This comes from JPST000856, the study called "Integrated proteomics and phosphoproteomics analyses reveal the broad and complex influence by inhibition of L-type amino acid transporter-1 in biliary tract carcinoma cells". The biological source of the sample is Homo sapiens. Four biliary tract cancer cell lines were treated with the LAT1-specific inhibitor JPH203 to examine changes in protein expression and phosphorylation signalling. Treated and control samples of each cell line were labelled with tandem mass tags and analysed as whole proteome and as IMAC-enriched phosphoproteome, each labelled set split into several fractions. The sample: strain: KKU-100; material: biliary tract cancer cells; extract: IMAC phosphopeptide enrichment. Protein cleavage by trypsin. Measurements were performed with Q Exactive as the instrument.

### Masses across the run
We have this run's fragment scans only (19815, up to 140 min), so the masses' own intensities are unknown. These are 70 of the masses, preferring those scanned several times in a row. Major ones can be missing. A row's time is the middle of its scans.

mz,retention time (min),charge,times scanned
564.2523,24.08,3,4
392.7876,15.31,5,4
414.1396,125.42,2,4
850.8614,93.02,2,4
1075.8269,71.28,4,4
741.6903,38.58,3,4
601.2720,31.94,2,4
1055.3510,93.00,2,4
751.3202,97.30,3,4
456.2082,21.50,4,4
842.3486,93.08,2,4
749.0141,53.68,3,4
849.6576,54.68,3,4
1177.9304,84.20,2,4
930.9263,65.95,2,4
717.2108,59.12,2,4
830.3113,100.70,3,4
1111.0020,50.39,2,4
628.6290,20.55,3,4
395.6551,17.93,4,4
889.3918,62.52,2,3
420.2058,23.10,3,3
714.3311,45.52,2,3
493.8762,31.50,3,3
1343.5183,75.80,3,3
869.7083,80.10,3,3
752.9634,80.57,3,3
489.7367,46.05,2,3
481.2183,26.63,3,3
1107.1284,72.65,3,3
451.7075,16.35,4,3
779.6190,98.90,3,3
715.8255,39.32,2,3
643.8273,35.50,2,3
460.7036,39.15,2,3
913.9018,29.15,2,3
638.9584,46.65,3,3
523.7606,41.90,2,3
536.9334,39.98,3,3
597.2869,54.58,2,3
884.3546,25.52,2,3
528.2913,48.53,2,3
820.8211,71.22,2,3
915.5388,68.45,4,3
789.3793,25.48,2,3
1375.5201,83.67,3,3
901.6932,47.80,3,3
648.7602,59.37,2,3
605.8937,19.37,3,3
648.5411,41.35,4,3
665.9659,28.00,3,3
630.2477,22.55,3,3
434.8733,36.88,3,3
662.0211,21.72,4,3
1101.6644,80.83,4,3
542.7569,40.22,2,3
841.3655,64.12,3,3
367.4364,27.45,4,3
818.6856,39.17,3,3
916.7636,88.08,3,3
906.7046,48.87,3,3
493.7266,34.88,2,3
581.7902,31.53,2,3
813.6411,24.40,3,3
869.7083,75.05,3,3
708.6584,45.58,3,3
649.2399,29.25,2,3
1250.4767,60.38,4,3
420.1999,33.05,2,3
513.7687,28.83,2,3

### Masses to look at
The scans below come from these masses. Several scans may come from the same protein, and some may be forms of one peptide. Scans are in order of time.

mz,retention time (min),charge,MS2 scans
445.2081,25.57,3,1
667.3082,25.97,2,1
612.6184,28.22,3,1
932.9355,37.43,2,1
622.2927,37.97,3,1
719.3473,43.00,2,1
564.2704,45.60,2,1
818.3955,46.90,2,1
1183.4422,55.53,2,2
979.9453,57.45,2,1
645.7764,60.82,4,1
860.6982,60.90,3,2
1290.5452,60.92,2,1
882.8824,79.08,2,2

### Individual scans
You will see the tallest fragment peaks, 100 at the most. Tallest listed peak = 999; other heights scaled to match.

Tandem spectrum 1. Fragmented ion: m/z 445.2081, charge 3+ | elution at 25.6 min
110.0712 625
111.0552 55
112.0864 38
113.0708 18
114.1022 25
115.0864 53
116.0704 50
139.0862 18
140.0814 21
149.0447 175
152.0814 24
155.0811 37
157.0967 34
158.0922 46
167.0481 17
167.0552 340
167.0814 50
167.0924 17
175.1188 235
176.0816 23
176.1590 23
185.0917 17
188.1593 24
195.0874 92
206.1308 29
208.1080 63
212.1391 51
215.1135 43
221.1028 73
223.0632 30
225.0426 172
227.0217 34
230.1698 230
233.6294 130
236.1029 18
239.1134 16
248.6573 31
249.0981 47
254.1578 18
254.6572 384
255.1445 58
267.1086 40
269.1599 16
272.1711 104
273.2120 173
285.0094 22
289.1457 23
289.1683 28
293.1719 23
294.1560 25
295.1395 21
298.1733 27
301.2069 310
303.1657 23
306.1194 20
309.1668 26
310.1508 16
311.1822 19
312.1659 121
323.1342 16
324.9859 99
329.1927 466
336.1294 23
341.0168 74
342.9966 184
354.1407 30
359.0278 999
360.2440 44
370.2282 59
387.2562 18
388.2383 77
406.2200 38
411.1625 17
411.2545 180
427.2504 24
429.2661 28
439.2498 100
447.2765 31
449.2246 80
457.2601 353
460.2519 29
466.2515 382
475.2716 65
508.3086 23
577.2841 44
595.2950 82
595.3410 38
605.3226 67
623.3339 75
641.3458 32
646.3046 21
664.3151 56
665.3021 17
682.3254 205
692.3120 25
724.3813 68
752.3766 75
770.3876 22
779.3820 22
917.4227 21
Ions assigned: y1 +R = 175.1188 | y2 +P = 272.1711 | y3 +G = 329.1927 | y4 +H = 466.2515 | y4++ = 233.6294 | y5 +E = 595.2950 | y6 +S = 682.3254 | y7 +P = 779.3820 | b1 +[+229.1629]-A = 301.2069 | b2 +S = 388.2383 | y1-NH3 = 158.0922 | y2-NH3 = 255.1445 | y3-H2O = 311.1822 | y3-NH3 = 312.1659 | y4-NH3 = 449.2246 | y5-H2O = 577.2841 | y5-H2O++ = 289.1457 | y6-H2O = 664.3151 | y6-NH3 = 665.3021 | b2-H2O = 370.2282 | b3-H3PO4 = 457.2601 | b5-H3PO4 = 641.3458 | b6-H3PO4 = 770.3876 | a1 = 273.2120 | a2 = 360.2440 | int(GP) = 155.0811 | int(PS-CO) = 157.0967 | int(PS-H2O) = 167.0814 | int(HG-CO) = 167.0924 | int(PS) = 185.0917 | int(HG) = 195.0874 | int(EH-CO) = 239.1134 | int(EH-H2O) = 249.0981 | int(EH) = 267.1086 | int(SEH-H2O) = 336.1294 | int(SEH) = 354.1407 | int(SEHG) = 411.1625 | Imm-H = 110.0712 | Imm-R-NH3 = 112.0864 | cleaved tag = 230.1698
Candidate: [+229.1629]-ASS[+79.9663]PSEHGPR
Probability: 95%
Next best: n/a
Protein: Three-prime repair exonuclease 1 (TREX1, Q9NSU2)

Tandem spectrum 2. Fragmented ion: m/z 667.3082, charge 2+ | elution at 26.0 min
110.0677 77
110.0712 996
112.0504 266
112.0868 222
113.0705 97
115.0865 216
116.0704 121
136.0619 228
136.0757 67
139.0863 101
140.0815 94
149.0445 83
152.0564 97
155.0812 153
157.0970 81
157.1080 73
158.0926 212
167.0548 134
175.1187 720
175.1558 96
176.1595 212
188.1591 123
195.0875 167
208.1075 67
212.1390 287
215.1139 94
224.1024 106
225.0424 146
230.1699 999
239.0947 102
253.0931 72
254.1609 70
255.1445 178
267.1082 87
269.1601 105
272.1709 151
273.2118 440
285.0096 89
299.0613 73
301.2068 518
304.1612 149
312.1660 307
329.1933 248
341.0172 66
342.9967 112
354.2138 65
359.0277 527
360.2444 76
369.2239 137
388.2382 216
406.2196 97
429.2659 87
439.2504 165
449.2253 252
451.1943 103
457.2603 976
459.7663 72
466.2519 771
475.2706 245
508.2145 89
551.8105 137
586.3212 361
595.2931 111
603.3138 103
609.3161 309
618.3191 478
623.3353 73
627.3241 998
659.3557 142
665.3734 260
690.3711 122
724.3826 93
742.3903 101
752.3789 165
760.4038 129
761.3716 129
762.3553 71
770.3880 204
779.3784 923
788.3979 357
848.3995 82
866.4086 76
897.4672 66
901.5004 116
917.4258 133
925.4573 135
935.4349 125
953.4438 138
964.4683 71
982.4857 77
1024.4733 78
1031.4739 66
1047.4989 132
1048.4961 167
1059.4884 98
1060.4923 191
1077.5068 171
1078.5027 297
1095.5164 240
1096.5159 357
Same neutral mass as scan 1, in a different charge state and at about the same time. Recurring here: that scan's b1, b2, y1, y2, y3, y4, y5 and y7.
Ions assigned: y1 +R = 175.1187 | y2 +P = 272.1709 | y3 +G = 329.1933 | y4 +H = 466.2519 | y5 +E = 595.2931 | y7 +PS = 779.3784 | b1 +[+229.1629]-A = 301.2068 | b2 +S = 388.2382 | y1-H2O = 157.1080 | y1-NH3 = 158.0926 | y2-H2O = 254.1609 | y2-NH3 = 255.1445 | y3-NH3 = 312.1660 | y4-NH3 = 449.2253 | y7-H2O = 761.3716 | y7-NH3 = 762.3553 | y8-H3PO4 = 848.3995 | y9-H3PO4 = 935.4349 | b3-H3PO4 = 457.2603 | b6-H3PO4 = 770.3880 | b8-H3PO4 = 964.4683 | a1 = 273.2118 | a2 = 360.2444 | parent-H3PO4++ = 618.3191 | int(PSEH) = 451.1943 | int(PSEHG) = 508.2145 | Imm-H = 110.0712 | Imm-R-NH3 = 112.0868 | cleaved tag = 230.1699
Candidate: [+229.1629]-ASS[+79.9663]PSEHGPR
Probability: 95%
Next best: n/a
Protein: Three-prime repair exonuclease 1 (TREX1, Q9NSU2)

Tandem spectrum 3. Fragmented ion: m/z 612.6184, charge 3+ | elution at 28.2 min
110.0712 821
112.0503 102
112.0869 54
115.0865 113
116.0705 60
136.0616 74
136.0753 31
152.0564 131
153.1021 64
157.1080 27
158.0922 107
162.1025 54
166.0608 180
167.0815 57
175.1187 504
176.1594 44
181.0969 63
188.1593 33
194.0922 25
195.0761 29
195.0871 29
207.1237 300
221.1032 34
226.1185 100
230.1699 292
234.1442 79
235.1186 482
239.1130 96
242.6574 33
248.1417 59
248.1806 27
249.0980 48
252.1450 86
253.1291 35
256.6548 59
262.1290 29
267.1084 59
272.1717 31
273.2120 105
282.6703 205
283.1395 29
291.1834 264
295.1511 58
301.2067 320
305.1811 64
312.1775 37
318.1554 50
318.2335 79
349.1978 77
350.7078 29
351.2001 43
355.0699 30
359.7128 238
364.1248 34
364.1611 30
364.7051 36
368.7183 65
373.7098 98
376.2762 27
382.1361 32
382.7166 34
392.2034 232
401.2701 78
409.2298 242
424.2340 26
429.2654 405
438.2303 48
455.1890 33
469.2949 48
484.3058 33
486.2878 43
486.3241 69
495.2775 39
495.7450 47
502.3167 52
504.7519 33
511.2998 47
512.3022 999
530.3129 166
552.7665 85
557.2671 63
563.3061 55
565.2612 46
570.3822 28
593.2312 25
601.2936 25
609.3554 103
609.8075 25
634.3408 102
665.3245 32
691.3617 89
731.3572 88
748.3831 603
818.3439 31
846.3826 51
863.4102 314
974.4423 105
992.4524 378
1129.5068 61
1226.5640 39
Ions assigned: y1 +R = 175.1187 | y2 +H = 312.1775 | y3 +P = 409.2298 | y5 +PQ = 634.3408 | y6 +G = 691.3617 | y7 +G = 748.3831 | y8 +D = 863.4102 | y9 +E = 992.4524 | y10 +H = 1129.5068 | y10++ = 565.2612 | y11 +P = 1226.5640 | b1 +[+229.1629]-A = 301.2067 | b2 +Q = 429.2654 | y1-H2O = 157.1080 | y1-NH3 = 158.0922 | y2-NH3 = 295.1511 | y3-NH3 = 392.2034 | y7-NH3 = 731.3572 | y8-NH3 = 846.3826 | y9-H2O = 974.4423 | b3-H3PO4 = 512.3022 | b4-H3PO4 = 609.3554 | b5-H3PO4++ = 373.7098 | b6-H3PO4++ = 438.2303 | b7-H3PO4++ = 495.7450 | b9-H3PO4++ = 552.7665 | b10-H3PO4++ = 601.2936 | b11-H3PO4++ = 665.3245 | a1 = 273.2120 | a2 = 401.2701 | int(PH-CO) = 207.1237 | int(PQ) = 226.1185 | int(PH) = 235.1186 | int(HE-CO) = 239.1130 | int(HE-H2O) = 249.0980 | int(HE) = 267.1084 | int(GPQ) = 283.1395 | int(HED-H2O) = 364.1248 | int(PHE) = 364.1611 | int(HED) = 382.1361 | int(PHEDGG) = 593.2312 | Imm-H = 110.0712 | Imm-R-NH3 = 112.0869 | cleaved tag = 230.1699
Candidate: [+229.1629]-AQT[+79.9663]PHEDGGPQPHR
Probability: 99%
Next best: n/a
Protein: E3 ubiquitin-protein ligase TRIM56 (TRIM56, Q9BRZ2)

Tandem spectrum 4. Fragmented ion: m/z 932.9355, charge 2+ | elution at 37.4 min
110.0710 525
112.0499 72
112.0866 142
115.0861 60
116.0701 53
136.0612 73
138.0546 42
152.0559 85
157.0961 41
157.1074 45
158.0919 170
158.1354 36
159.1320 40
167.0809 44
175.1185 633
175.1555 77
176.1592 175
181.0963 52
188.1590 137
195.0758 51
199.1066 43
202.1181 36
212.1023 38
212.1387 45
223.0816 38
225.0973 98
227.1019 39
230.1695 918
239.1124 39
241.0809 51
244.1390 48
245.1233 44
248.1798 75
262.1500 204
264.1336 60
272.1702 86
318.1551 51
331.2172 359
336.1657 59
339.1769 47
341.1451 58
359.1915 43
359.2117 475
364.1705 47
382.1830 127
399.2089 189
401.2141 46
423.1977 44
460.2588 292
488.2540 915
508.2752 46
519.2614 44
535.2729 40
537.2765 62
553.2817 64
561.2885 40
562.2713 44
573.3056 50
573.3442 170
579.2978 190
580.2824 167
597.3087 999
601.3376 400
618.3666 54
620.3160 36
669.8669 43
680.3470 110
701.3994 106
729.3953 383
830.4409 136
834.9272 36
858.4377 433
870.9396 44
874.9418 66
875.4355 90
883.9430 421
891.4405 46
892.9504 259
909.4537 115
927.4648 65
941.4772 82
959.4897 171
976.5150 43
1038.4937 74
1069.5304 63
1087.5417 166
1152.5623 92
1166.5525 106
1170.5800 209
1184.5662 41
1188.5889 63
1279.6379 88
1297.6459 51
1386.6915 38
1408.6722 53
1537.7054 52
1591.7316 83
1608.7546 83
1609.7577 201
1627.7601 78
Ions assigned: y1 +R = 175.1185 | y2 +S = 262.1500 | y3 +H = 399.2089 | y5 +PT = 597.3087 | b1 +[+229.1629]-E = 359.2117 | b2 +E = 488.2540 | b3 +I = 601.3376 | b4 +Q = 729.3953 | b5 +E = 858.4377 | b6 +T = 959.4897 | b7 +Q = 1087.5417 | y1-H2O = 157.1074 | y1-NH3 = 158.0919 | y2-H2O = 244.1390 | y2-NH3 = 245.1233 | y3-NH3 = 382.1830 | y5-H2O = 579.2978 | y5-NH3 = 580.2824 | y6-H3PO4 = 680.3470 | y8-H3PO4 = 909.4537 | y9-H3PO4 = 1038.4937 | y10-H3PO4 = 1166.5525 | y11-H3PO4 = 1279.6379 | y12-H3PO4 = 1408.6722 | b6-H2O = 941.4772 | b7-H2O = 1069.5304 | b8-H3PO4 = 1170.5800 | a1 = 331.2172 | a2 = 460.2588 | a3 = 573.3442 | a4 = 701.3994 | a5 = 830.4409 | parent-H3PO4++ = 883.9430 | int(PT-H2O) = 181.0963 | int(PT) = 199.1066 | int(HS) = 225.0973 | int(TH) = 239.1124 | int(PTH-H2O) = 318.1551 | int(PTH) = 336.1657 | int(PTHS) = 423.1977 | Imm-H = 110.0710 | Imm-R-NH3 = 112.0866 | cleaved tag = 230.1695
Candidate: [+229.1629]-EEIQETQT[+79.9663]PTHSR
Probability: 99%
Next best: n/a
Protein: MKI67 FHA domain-interacting nucleolar phosphoprotein (NIFK, Q9BYG3)

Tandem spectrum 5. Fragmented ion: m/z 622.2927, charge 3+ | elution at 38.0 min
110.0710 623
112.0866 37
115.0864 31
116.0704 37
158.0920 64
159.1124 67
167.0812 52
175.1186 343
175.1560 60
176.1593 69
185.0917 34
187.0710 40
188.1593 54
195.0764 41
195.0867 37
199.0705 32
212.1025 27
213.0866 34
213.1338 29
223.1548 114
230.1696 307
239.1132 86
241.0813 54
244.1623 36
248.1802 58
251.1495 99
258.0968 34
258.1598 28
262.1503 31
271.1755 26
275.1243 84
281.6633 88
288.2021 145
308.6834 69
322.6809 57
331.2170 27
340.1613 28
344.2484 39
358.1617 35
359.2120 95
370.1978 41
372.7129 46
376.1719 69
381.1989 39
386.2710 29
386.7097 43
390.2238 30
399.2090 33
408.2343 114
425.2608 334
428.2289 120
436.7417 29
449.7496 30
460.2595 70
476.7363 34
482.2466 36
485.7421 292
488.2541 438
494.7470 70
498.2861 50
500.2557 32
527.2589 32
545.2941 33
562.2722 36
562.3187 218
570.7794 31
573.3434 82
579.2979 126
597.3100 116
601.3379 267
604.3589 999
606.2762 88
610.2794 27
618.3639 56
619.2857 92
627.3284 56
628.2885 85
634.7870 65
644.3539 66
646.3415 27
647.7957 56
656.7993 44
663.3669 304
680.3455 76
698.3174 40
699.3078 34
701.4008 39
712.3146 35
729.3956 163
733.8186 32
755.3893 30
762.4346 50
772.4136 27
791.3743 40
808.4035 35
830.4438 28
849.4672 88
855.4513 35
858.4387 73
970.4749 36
The same neutral mass as scan 4, at another charge. Shared peaks include scan 4's b2, b3, b4, b5, y1, y2, y3 and y5.
Ions assigned: y1 +R = 175.1186 | y2 +S = 262.1503 | y3 +H = 399.2090 | y4 +T = 500.2557 | y5 +P = 597.3100 | b1 +[+229.1629]-E = 359.2120 | b2 +E = 488.2541 | b3 +I = 601.3379 | b4 +Q = 729.3956 | b5 +E = 858.4387 | y1-NH3 = 158.0920 | y3-H2O = 381.1989 | y4-H2O = 482.2466 | y5-H2O = 579.2979 | y6-H3PO4 = 680.3455 | y7-H3PO4 = 808.4035 | a1 = 331.2170 | a2 = 460.2595 | a3 = 573.3434 | a4 = 701.4008 | a5 = 830.4438 | Imm-H = 110.0710 | Imm-R-NH3 = 112.0866 | cleaved tag = 230.1696
Candidate: [+229.1629]-EEIQETQT[+79.9663]PTHSR
Probability: 95%
Next best: n/a
Protein: MKI67 FHA domain-interacting nucleolar phosphoprotein (NIFK, Q9BYG3)

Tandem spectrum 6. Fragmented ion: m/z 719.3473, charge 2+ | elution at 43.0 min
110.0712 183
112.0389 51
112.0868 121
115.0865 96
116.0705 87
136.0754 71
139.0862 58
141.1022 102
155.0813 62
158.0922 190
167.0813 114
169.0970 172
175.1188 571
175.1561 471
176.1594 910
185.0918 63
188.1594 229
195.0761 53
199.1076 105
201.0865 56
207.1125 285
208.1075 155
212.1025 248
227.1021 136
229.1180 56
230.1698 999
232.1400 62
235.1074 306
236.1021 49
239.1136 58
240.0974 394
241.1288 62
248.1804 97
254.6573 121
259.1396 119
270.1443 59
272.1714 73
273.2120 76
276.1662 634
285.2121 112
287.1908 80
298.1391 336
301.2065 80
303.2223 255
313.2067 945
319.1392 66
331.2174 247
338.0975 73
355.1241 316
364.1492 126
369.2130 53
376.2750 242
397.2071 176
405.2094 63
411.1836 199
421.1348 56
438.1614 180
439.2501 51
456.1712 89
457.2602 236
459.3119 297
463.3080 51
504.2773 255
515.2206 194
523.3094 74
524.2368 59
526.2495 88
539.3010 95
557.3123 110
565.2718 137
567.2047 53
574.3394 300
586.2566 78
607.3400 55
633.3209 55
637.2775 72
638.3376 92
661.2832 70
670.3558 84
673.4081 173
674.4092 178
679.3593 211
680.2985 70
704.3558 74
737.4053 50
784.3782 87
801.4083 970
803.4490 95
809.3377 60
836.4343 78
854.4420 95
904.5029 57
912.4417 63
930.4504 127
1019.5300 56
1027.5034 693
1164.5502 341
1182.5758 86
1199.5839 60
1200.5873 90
Ions assigned: y1 +R = 175.1188 | y2 +T = 276.1662 | y3 +E = 405.2094 | y4 +V = 504.2773 | y5 +E = 633.3209 | y6 +A = 704.3558 | y7 +P = 801.4083 | y8 +E = 930.4504 | y9 +P = 1027.5034 | b1 +[+229.1629]-T[+79.9663] = 411.1836 | b3 +PE = 637.2775 | y1-NH3 = 158.0922 | y2-NH3 = 259.1396 | y7-NH3 = 784.3782 | y8-H2O = 912.4417 | b3-H3PO4 = 539.3010 | b6-H3PO4 = 836.4343 | parent-H3PO4++ = 670.3558 | int(EPA) = 298.1391 | int(PAEV) = 397.2071 | int(PEPAE) = 524.2368 | int(PAEVE) = 526.2495 | Imm-R-NH3 = 112.0868 | cleaved tag = 230.1698
Candidate: [+229.1629]-T[+79.9663]PEPAEVETR
Probability: 99%
Next best: n/a
Protein: Nuclear receptor-binding protein (NRBP1, Q9UHY1)

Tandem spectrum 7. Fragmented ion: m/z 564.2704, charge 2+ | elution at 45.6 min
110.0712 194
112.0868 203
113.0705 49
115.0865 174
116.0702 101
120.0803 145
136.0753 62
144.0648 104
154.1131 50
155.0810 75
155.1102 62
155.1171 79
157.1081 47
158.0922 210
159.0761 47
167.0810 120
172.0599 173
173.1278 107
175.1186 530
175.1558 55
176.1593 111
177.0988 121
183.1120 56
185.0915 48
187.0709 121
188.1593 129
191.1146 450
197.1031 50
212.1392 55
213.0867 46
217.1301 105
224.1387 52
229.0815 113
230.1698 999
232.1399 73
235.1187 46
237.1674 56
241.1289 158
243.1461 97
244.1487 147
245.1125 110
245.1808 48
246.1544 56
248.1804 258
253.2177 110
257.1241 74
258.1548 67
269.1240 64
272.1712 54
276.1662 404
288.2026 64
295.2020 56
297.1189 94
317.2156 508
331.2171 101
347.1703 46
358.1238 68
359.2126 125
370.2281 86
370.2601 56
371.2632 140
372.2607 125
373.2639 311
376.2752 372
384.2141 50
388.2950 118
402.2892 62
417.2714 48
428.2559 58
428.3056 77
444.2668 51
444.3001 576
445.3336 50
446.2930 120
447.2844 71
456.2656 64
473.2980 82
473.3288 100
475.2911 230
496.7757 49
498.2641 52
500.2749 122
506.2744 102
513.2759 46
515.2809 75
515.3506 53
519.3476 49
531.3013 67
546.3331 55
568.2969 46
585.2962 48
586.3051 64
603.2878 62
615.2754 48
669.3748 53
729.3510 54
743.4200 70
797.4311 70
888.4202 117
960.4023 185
Ions assigned: none made
Candidate: unknown

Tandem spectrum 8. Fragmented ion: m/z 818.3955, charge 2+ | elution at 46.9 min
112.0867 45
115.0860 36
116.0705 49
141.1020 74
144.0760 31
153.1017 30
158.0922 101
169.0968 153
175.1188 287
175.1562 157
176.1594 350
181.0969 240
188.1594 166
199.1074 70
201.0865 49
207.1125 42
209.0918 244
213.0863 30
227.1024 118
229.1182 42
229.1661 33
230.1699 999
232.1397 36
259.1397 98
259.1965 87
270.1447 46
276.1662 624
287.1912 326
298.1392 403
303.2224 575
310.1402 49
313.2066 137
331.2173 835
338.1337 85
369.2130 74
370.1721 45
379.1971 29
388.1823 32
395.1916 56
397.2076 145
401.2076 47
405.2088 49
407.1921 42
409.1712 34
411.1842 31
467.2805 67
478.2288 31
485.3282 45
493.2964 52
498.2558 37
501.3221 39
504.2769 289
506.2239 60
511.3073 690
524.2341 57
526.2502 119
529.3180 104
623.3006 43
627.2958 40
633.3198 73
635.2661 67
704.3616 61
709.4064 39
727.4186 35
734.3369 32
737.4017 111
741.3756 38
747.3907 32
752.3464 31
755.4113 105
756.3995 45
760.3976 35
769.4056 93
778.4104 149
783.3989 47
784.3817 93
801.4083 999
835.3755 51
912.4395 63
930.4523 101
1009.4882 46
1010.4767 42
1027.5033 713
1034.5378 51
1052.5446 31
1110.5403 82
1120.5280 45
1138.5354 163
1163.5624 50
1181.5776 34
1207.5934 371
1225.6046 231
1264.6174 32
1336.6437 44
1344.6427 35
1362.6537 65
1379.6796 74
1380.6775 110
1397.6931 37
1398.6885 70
Relative to scan 6, this peptide measures about 198.10 Da heavier. Recurring here: that scan's y2, y3, y4, y5, y6, y7, y8 and y9. Shifted by that mass: scan 6's b3 to 835.3755 (b5 here).
Ions assigned: y1 +R = 175.1188 | y2 +T = 276.1662 | y3 +E = 405.2088 | y4 +V = 504.2769 | y5 +E = 633.3198 | y6 +A = 704.3616 | y7 +P = 801.4083 | y7++ = 401.2076 | y8 +E = 930.4523 | y9 +P = 1027.5033 | b1 +[+229.1629]-T = 331.2173 | b5 = 835.3755 | y1-NH3 = 158.0922 | y2-NH3 = 259.1397 | y3-NH3 = 388.1823 | y7-H2O = 783.3989 | y7-NH3 = 784.3817 | y8-H2O = 912.4395 | y9-H2O = 1009.4882 | y9-NH3 = 1010.4767 | y10-H3PO4 = 1110.5403 | y11-H3PO4 = 1207.5934 | b3-H3PO4 = 511.3073 | b5-H3PO4 = 737.4017 | b8-H3PO4 = 1034.5378 | a1 = 303.2224 | parent-H3PO4++ = 769.4056 | int(PA-CO) = 141.1020 | int(PA) = 169.0968 | int(PE-CO) = 199.1074 | int(AE) = 201.0865 | int(PE-H2O) = 209.0918 | int(PE) = 227.1024 | int(EV) = 229.1182 | int(EPA) = 298.1392 | int(PEPA) = 395.1916 | int(PAEV) = 397.2076 | int(PEPAE) = 524.2341 | int(PAEVE) = 526.2502 | int(PEPAEV) = 623.3006 | int(PAEVET) = 627.2958 | Imm-R-NH3 = 112.0867 | cleaved tag = 230.1699
Candidate: [+229.1629]-TPT[+79.9663]PEPAEVETR
Probability: 95%
Next best: [+229.1629]-T[+79.9663]PTPEPAEVETR (5%)
Localization is not certain.
Protein: Nuclear receptor-binding protein (NRBP1, Q9UHY1)

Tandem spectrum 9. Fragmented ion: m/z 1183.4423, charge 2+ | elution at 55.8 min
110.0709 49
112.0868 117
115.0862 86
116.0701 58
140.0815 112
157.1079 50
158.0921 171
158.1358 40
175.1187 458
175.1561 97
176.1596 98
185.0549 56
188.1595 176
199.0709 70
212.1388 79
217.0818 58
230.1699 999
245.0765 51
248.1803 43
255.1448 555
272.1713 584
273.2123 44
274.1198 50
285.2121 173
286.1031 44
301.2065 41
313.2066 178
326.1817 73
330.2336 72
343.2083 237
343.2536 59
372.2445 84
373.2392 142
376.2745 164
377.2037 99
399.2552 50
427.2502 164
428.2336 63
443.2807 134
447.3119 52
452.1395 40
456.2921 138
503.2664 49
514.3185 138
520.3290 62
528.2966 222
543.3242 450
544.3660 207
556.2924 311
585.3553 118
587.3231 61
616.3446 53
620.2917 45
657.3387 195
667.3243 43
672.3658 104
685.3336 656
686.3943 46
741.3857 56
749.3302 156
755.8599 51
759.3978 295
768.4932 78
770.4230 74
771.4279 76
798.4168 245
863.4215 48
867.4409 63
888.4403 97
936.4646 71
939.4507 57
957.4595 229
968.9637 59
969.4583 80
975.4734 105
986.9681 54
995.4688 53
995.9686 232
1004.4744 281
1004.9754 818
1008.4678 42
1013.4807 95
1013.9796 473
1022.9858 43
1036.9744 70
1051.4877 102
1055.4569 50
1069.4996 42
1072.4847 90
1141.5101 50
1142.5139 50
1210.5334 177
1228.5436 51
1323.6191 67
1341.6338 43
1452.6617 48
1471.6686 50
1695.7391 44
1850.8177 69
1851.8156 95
Ions assigned: y1 +R = 175.1187 | y2 +P = 272.1713 | y3 +A = 343.2083 | y4 +L = 456.2921 | y5 +S = 543.3242 | y6 +E = 672.3658 | y7 +S = 759.3978 | y8 +E = 888.4403 | b1 +[+229.1629]-M[+15.9949] = 377.2037 | b3 +NE = 620.2917 | b4 +E = 749.3302 | y1-H2O = 157.1079 | y1-NH3 = 158.0921 | y2-NH3 = 255.1448 | y3-NH3 = 326.1817 | y7-H2O = 741.3857 | y9-H3PO4 = 957.4595 | y10-H3PO4 = 1072.4847 | b2-CH4SO = 427.2502 | b3-CH4SO = 556.2924 | b4-CH4SO = 685.3336 | b5-CH4SO = 798.4168 | Imm-R-NH3 = 112.0868 | cleaved tag = 230.1699
Candidate: [+229.1629]-M[+15.9949]NEEIS[+79.9663]S[+79.9663]DS[+79.9663]ESESLAPR
Probability: 90%
Next best: n/a
Protein: U3 small nucleolar RNA-interacting protein 2 (RRP9, O43818)

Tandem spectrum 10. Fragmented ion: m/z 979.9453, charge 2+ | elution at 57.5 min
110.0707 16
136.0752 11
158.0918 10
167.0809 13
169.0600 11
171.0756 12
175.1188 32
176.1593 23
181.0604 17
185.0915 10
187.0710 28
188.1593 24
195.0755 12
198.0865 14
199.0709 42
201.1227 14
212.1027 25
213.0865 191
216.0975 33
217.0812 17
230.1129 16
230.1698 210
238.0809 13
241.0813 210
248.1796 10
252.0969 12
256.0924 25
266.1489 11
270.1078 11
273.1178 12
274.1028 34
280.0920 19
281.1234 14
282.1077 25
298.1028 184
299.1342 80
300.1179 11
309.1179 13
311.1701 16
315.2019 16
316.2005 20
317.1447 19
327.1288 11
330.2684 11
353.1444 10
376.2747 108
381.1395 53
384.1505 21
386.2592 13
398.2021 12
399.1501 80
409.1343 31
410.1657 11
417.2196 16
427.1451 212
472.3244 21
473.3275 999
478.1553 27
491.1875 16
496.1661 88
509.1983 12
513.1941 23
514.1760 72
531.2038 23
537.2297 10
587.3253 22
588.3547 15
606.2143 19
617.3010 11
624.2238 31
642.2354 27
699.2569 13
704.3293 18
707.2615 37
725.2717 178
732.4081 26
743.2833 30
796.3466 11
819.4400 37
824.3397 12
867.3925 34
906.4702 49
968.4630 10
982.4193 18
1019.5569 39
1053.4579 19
Ions assigned: y1 +K[+229.1629] = 376.2747 | y2 +P = 473.3275 | y3 +D = 588.3547 | y5 +GS = 732.4081 | y6 +S = 819.4400 | y7 +S = 906.4702 | y8 +L = 1019.5569 | b2-H3PO4 = 241.0813 | b3-H3PO4 = 298.1028 | b4-H3PO4 = 427.1451 | b5-H3PO4 = 514.1760 | b6-H3PO4 = 642.2354 | b7-H3PO4 = 743.2833 | int(EG-H2O) = 169.0600 | int(DP-CO) = 185.0915 | int(EG) = 187.0710 | int(SQ-H2O) = 198.0865 | int(ES-H2O) = 199.0709 | int(TV) = 201.1227 | int(QT-H2O) = 212.1027 | int(DP) = 213.0865 | int(SQ) = 216.0975 | int(ES) = 217.0812 | int(QT) = 230.1129 | int(GES-H2O) = 256.0924 | int(GES) = 274.1028 | int(SDP-H2O) = 282.1077 | int(SQT-H2O) = 299.1342 | int(SDP) = 300.1179 | int(SQT) = 317.1447 | cleaved tag = 230.1698
Candidate: [+42.0106]-S[+79.9663]EGESQTVLSSGSDPK[+229.1629]
Probability: 98%
Next best: n/a
Protein: Nuclear receptor-binding protein (NRBP1, Q9UHY1)

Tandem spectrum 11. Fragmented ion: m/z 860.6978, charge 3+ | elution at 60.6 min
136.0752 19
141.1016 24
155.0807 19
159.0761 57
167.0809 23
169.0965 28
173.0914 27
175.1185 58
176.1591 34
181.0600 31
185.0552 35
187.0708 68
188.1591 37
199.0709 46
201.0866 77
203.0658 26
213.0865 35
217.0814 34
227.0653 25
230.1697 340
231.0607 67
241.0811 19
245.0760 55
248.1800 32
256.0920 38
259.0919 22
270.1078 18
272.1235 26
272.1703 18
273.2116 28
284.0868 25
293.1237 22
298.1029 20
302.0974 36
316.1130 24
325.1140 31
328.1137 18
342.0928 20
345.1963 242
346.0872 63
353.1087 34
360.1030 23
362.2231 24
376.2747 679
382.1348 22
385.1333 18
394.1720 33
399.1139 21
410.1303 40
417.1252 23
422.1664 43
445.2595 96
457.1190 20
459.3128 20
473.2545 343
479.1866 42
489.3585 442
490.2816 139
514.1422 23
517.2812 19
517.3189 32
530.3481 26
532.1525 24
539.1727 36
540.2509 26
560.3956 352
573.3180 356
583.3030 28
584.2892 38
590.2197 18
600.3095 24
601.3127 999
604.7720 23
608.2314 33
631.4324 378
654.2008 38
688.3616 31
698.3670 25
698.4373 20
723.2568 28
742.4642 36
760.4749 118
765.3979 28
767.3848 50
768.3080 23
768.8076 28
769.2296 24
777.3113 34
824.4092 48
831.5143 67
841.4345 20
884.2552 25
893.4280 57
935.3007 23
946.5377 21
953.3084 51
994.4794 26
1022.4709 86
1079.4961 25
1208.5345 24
Ions assigned: y1 +K[+229.1629] = 376.2747 | y2 +L = 489.3585 | y3 +A = 560.3956 | y4 +A = 631.4324 | y5 +E = 760.4749 | y6 +A = 831.5143 | y7 +D = 946.5377 | b1 +[+229.1629]-D = 345.1963 | b2 +Q = 473.2545 | b3 +Q = 601.3127 | b4 +P = 698.3670 | y5-H2O = 742.4642 | b3-H2O = 583.3030 | b3-NH3 = 584.2892 | b5-H3PO4 = 767.3848 | b6-H3PO4 = 824.4092 | a2 = 445.2595 | a3 = 573.3180 | int(EG-CO) = 159.0761 | int(AE-CO) = 173.0914 | int(EG) = 187.0708 | int(AE) = 201.0866 | int(DD-CO) = 203.0658 | int(ED-CO) = 217.0814 | int(ED-H2O) = 227.0653 | int(DD) = 231.0607 | int(ED) = 245.0760 | int(AEA) = 272.1235 | int(GED-H2O) = 284.0868 | int(EGE-H2O) = 298.1029 | int(GED) = 302.0974 | int(EGE) = 316.1130 | int(EDD-H2O) = 342.0928 | int(DDD) = 346.0872 | int(EDD) = 360.1030 | int(GEDD) = 417.1252 | cleaved tag = 230.1697
Candidate: [+229.1629]-DQQPS[+79.9663]GS[+79.9663]EGEDDDAEAALK[+229.1629]
Probability: 99%
Next best: n/a
Protein: THUMP domain-containing protein 1 (THUMPD1, Q9NXG2)

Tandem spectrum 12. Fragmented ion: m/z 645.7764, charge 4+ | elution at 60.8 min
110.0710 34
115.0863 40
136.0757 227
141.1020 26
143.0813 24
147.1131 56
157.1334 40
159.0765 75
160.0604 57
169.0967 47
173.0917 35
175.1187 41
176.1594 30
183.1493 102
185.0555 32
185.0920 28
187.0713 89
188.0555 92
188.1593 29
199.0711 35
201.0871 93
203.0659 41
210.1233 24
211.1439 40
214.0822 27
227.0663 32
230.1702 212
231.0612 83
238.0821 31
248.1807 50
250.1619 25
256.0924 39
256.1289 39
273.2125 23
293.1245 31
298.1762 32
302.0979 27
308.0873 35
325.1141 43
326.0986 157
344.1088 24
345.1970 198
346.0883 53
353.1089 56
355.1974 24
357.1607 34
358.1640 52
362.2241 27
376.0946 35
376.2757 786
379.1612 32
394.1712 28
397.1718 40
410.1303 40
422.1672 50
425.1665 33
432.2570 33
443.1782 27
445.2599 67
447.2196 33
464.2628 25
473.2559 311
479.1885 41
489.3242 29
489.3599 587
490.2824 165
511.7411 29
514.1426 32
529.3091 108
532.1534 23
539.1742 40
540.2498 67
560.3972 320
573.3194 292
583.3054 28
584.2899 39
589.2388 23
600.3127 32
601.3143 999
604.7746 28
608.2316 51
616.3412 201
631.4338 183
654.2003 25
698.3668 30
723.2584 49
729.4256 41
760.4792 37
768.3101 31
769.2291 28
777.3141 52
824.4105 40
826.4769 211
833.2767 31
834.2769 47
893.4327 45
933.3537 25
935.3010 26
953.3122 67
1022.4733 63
Same neutral mass as scan 11, at another charge and at about the same time. Recurring here: scan 11's b2, b3, b4, y1, y2, y3, y4 and y5.
Ions assigned: y1 +K[+229.1629] = 376.2757 | y2 +L = 489.3599 | y3 +A = 560.3972 | y4 +A = 631.4338 | y5 +E = 760.4792 | b1 +[+229.1629]-D = 345.1970 | b2 +Q = 473.2559 | b3 +Q = 601.3143 | b4 +P = 698.3668 | y15-NH3++ = 933.3537 | b3-H2O = 583.3054 | b3-NH3 = 584.2899 | b6-H3PO4 = 824.4105 | a2 = 445.2599 | a3 = 573.3194 | int(AA-CO) = 115.0863 | int(AA) = 143.0813 | int(EG-CO) = 159.0765 | int(AE-CO) = 173.0917 | int(EG) = 187.0713 | int(AE) = 201.0871 | int(DD-CO) = 203.0659 | int(DD) = 231.0612 | int(GED) = 302.0979 | int(DDD) = 346.0883 | cleaved tag = 230.1702
Candidate: [+229.1629]-DQQPS[+79.9663]GS[+79.9663]EGEDDDAEAALK[+229.1629]
Probability: 99%
Next best: n/a
Protein: THUMP domain-containing protein 1 (THUMPD1, Q9NXG2)

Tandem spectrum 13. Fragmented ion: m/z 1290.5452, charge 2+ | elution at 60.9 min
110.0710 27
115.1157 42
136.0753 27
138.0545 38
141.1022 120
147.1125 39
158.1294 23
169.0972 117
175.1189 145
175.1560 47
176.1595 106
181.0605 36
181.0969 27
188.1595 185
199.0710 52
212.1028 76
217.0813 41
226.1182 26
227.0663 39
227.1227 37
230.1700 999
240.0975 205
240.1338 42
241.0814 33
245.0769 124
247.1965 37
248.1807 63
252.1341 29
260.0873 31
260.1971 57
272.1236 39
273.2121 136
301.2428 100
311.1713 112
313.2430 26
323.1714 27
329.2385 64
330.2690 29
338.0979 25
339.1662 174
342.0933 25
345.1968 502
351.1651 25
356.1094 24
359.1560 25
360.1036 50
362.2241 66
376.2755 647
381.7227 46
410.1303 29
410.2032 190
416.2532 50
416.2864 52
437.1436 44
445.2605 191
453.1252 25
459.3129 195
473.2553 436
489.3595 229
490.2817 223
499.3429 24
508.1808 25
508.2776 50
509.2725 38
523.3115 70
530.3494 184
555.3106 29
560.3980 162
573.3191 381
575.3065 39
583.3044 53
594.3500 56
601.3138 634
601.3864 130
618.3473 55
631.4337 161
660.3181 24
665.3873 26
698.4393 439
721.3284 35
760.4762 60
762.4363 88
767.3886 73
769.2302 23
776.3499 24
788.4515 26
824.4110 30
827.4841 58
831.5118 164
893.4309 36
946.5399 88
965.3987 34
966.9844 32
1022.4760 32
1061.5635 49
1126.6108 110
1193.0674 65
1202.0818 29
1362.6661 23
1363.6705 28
The same neutral mass as scan 12, at another charge and at about the same time. Recurring here: that scan's b1, b2, b3, y1, y2, y3, y4 and y5.
Ions assigned: y1 +K[+229.1629] = 376.2755 | y2 +L = 489.3595 | y3 +A = 560.3980 | y4 +A = 631.4337 | y5 +E = 760.4762 | y6 +A = 831.5118 | y7 +D = 946.5399 | y8 +D = 1061.5635 | y11 +GED = 1362.6661 | b1 +[+229.1629]-D = 345.1968 | b2 +Q = 473.2553 | b3 +Q = 601.3138 | b3-H2O = 583.3044 | b5-H3PO4 = 767.3886 | b6-H3PO4 = 824.4110 | a2 = 445.2605 | a3 = 573.3191 | int(AEA) = 272.1236 | int(EDD-H2O) = 342.0933 | int(EDD) = 360.1036 | cleaved tag = 230.1700 | y11 isotope = 1363.6705
Candidate: [+229.1629]-DQQPS[+79.9663]GS[+79.9663]EGEDDDAEAALK[+229.1629]
Probability: 99%
Next best: n/a
Protein: THUMP domain-containing protein 1 (THUMPD1, Q9NXG2)

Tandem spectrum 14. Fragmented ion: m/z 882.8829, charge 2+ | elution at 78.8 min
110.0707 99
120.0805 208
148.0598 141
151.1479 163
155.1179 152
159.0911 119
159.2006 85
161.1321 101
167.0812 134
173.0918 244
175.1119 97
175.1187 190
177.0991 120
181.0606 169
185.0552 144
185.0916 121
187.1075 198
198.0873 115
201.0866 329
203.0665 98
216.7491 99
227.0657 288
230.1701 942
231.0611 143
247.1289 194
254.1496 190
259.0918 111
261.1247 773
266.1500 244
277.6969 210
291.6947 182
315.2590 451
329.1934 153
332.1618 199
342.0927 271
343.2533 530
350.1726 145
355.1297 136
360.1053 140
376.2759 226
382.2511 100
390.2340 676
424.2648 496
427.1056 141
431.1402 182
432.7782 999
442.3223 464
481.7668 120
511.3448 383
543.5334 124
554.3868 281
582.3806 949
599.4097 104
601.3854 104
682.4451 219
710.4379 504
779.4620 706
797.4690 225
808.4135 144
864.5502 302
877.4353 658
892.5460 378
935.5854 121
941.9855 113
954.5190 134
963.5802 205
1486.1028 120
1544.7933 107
Ions assigned: y1 +E = 148.0598 | y2 +V = 247.1289 | b1 +[+229.1629]-I = 343.2533 | b2 +V = 442.3223 | b5 +S[+79.9663]AQ = 808.4135 | b3-H3PO4 = 511.3448 | b4-H3PO4 = 582.3806 | b5-H3PO4 = 710.4379 | b6-H3PO4 = 877.4353 | a1 = 315.2590 | int(EDD-H2O) = 342.0927 | int(EDD) = 360.1053 | int(AEDD) = 431.1402 | cleaved tag = 230.1701
Candidate: [+229.1629]-IVS[+79.9663]AQS[+79.9663]LAEDDVE
Probability: 99%
Next best: n/a
Protein: Mitochondrial import receptor subunit TOM20 homolog (TOMM20, Q15388)

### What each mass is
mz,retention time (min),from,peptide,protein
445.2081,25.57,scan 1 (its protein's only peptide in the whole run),[+229.1629]-ASS[+79.9663]PSEHGPR,TREX1 (rests on one peptide)
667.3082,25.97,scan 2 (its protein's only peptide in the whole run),[+229.1629]-ASS[+79.9663]PSEHGPR,TREX1 (rests on one peptide)
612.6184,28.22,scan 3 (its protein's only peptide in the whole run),[+229.1629]-AQT[+79.9663]PHEDGGPQPHR,TRIM56 (rests on one peptide)
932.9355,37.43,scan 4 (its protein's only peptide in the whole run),[+229.1629]-EEIQETQT[+79.9663]PTHSR,NIFK (rests on one peptide)
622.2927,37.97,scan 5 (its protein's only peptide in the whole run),[+229.1629]-EEIQETQT[+79.9663]PTHSR,NIFK (rests on one peptide)
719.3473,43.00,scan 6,[+229.1629]-T[+79.9663]PEPAEVETR,NRBP1
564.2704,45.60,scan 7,not assigned,-
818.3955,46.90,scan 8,[+229.1629]-TPT[+79.9663]PEPAEVETR (site uncertain),NRBP1
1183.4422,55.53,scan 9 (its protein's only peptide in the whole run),[+229.1629]-M[+15.9949]NEEIS[+79.9663]S[+79.9663]DS[+79.9663]ESESLAPR,RRP9 (rests on one peptide)
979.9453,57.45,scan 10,[+42.0106]-S[+79.9663]EGESQTVLSSGSDPK[+229.1629],NRBP1
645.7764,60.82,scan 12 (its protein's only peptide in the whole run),[+229.1629]-DQQPS[+79.9663]GS[+79.9663]EGEDDDAEAALK[+229.1629],THUMPD1 (rests on one peptide)
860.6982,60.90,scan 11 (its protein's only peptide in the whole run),[+229.1629]-DQQPS[+79.9663]GS[+79.9663]EGEDDDAEAALK[+229.1629],THUMPD1 (rests on one peptide)
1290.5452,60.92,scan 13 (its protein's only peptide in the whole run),[+229.1629]-DQQPS[+79.9663]GS[+79.9663]EGEDDDAEAALK[+229.1629],THUMPD1 (rests on one peptide)
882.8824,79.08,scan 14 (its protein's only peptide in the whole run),[+229.1629]-IVS[+79.9663]AQS[+79.9663]LAEDDVE,TOMM20 (rests on one peptide)

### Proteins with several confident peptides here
- Scans 6, 8 and 10: 3 peptides of Nuclear receptor-binding protein (NRBP1, Q9UHY1). These scans cover residues 2-17 and 431-442 of its 535 residues.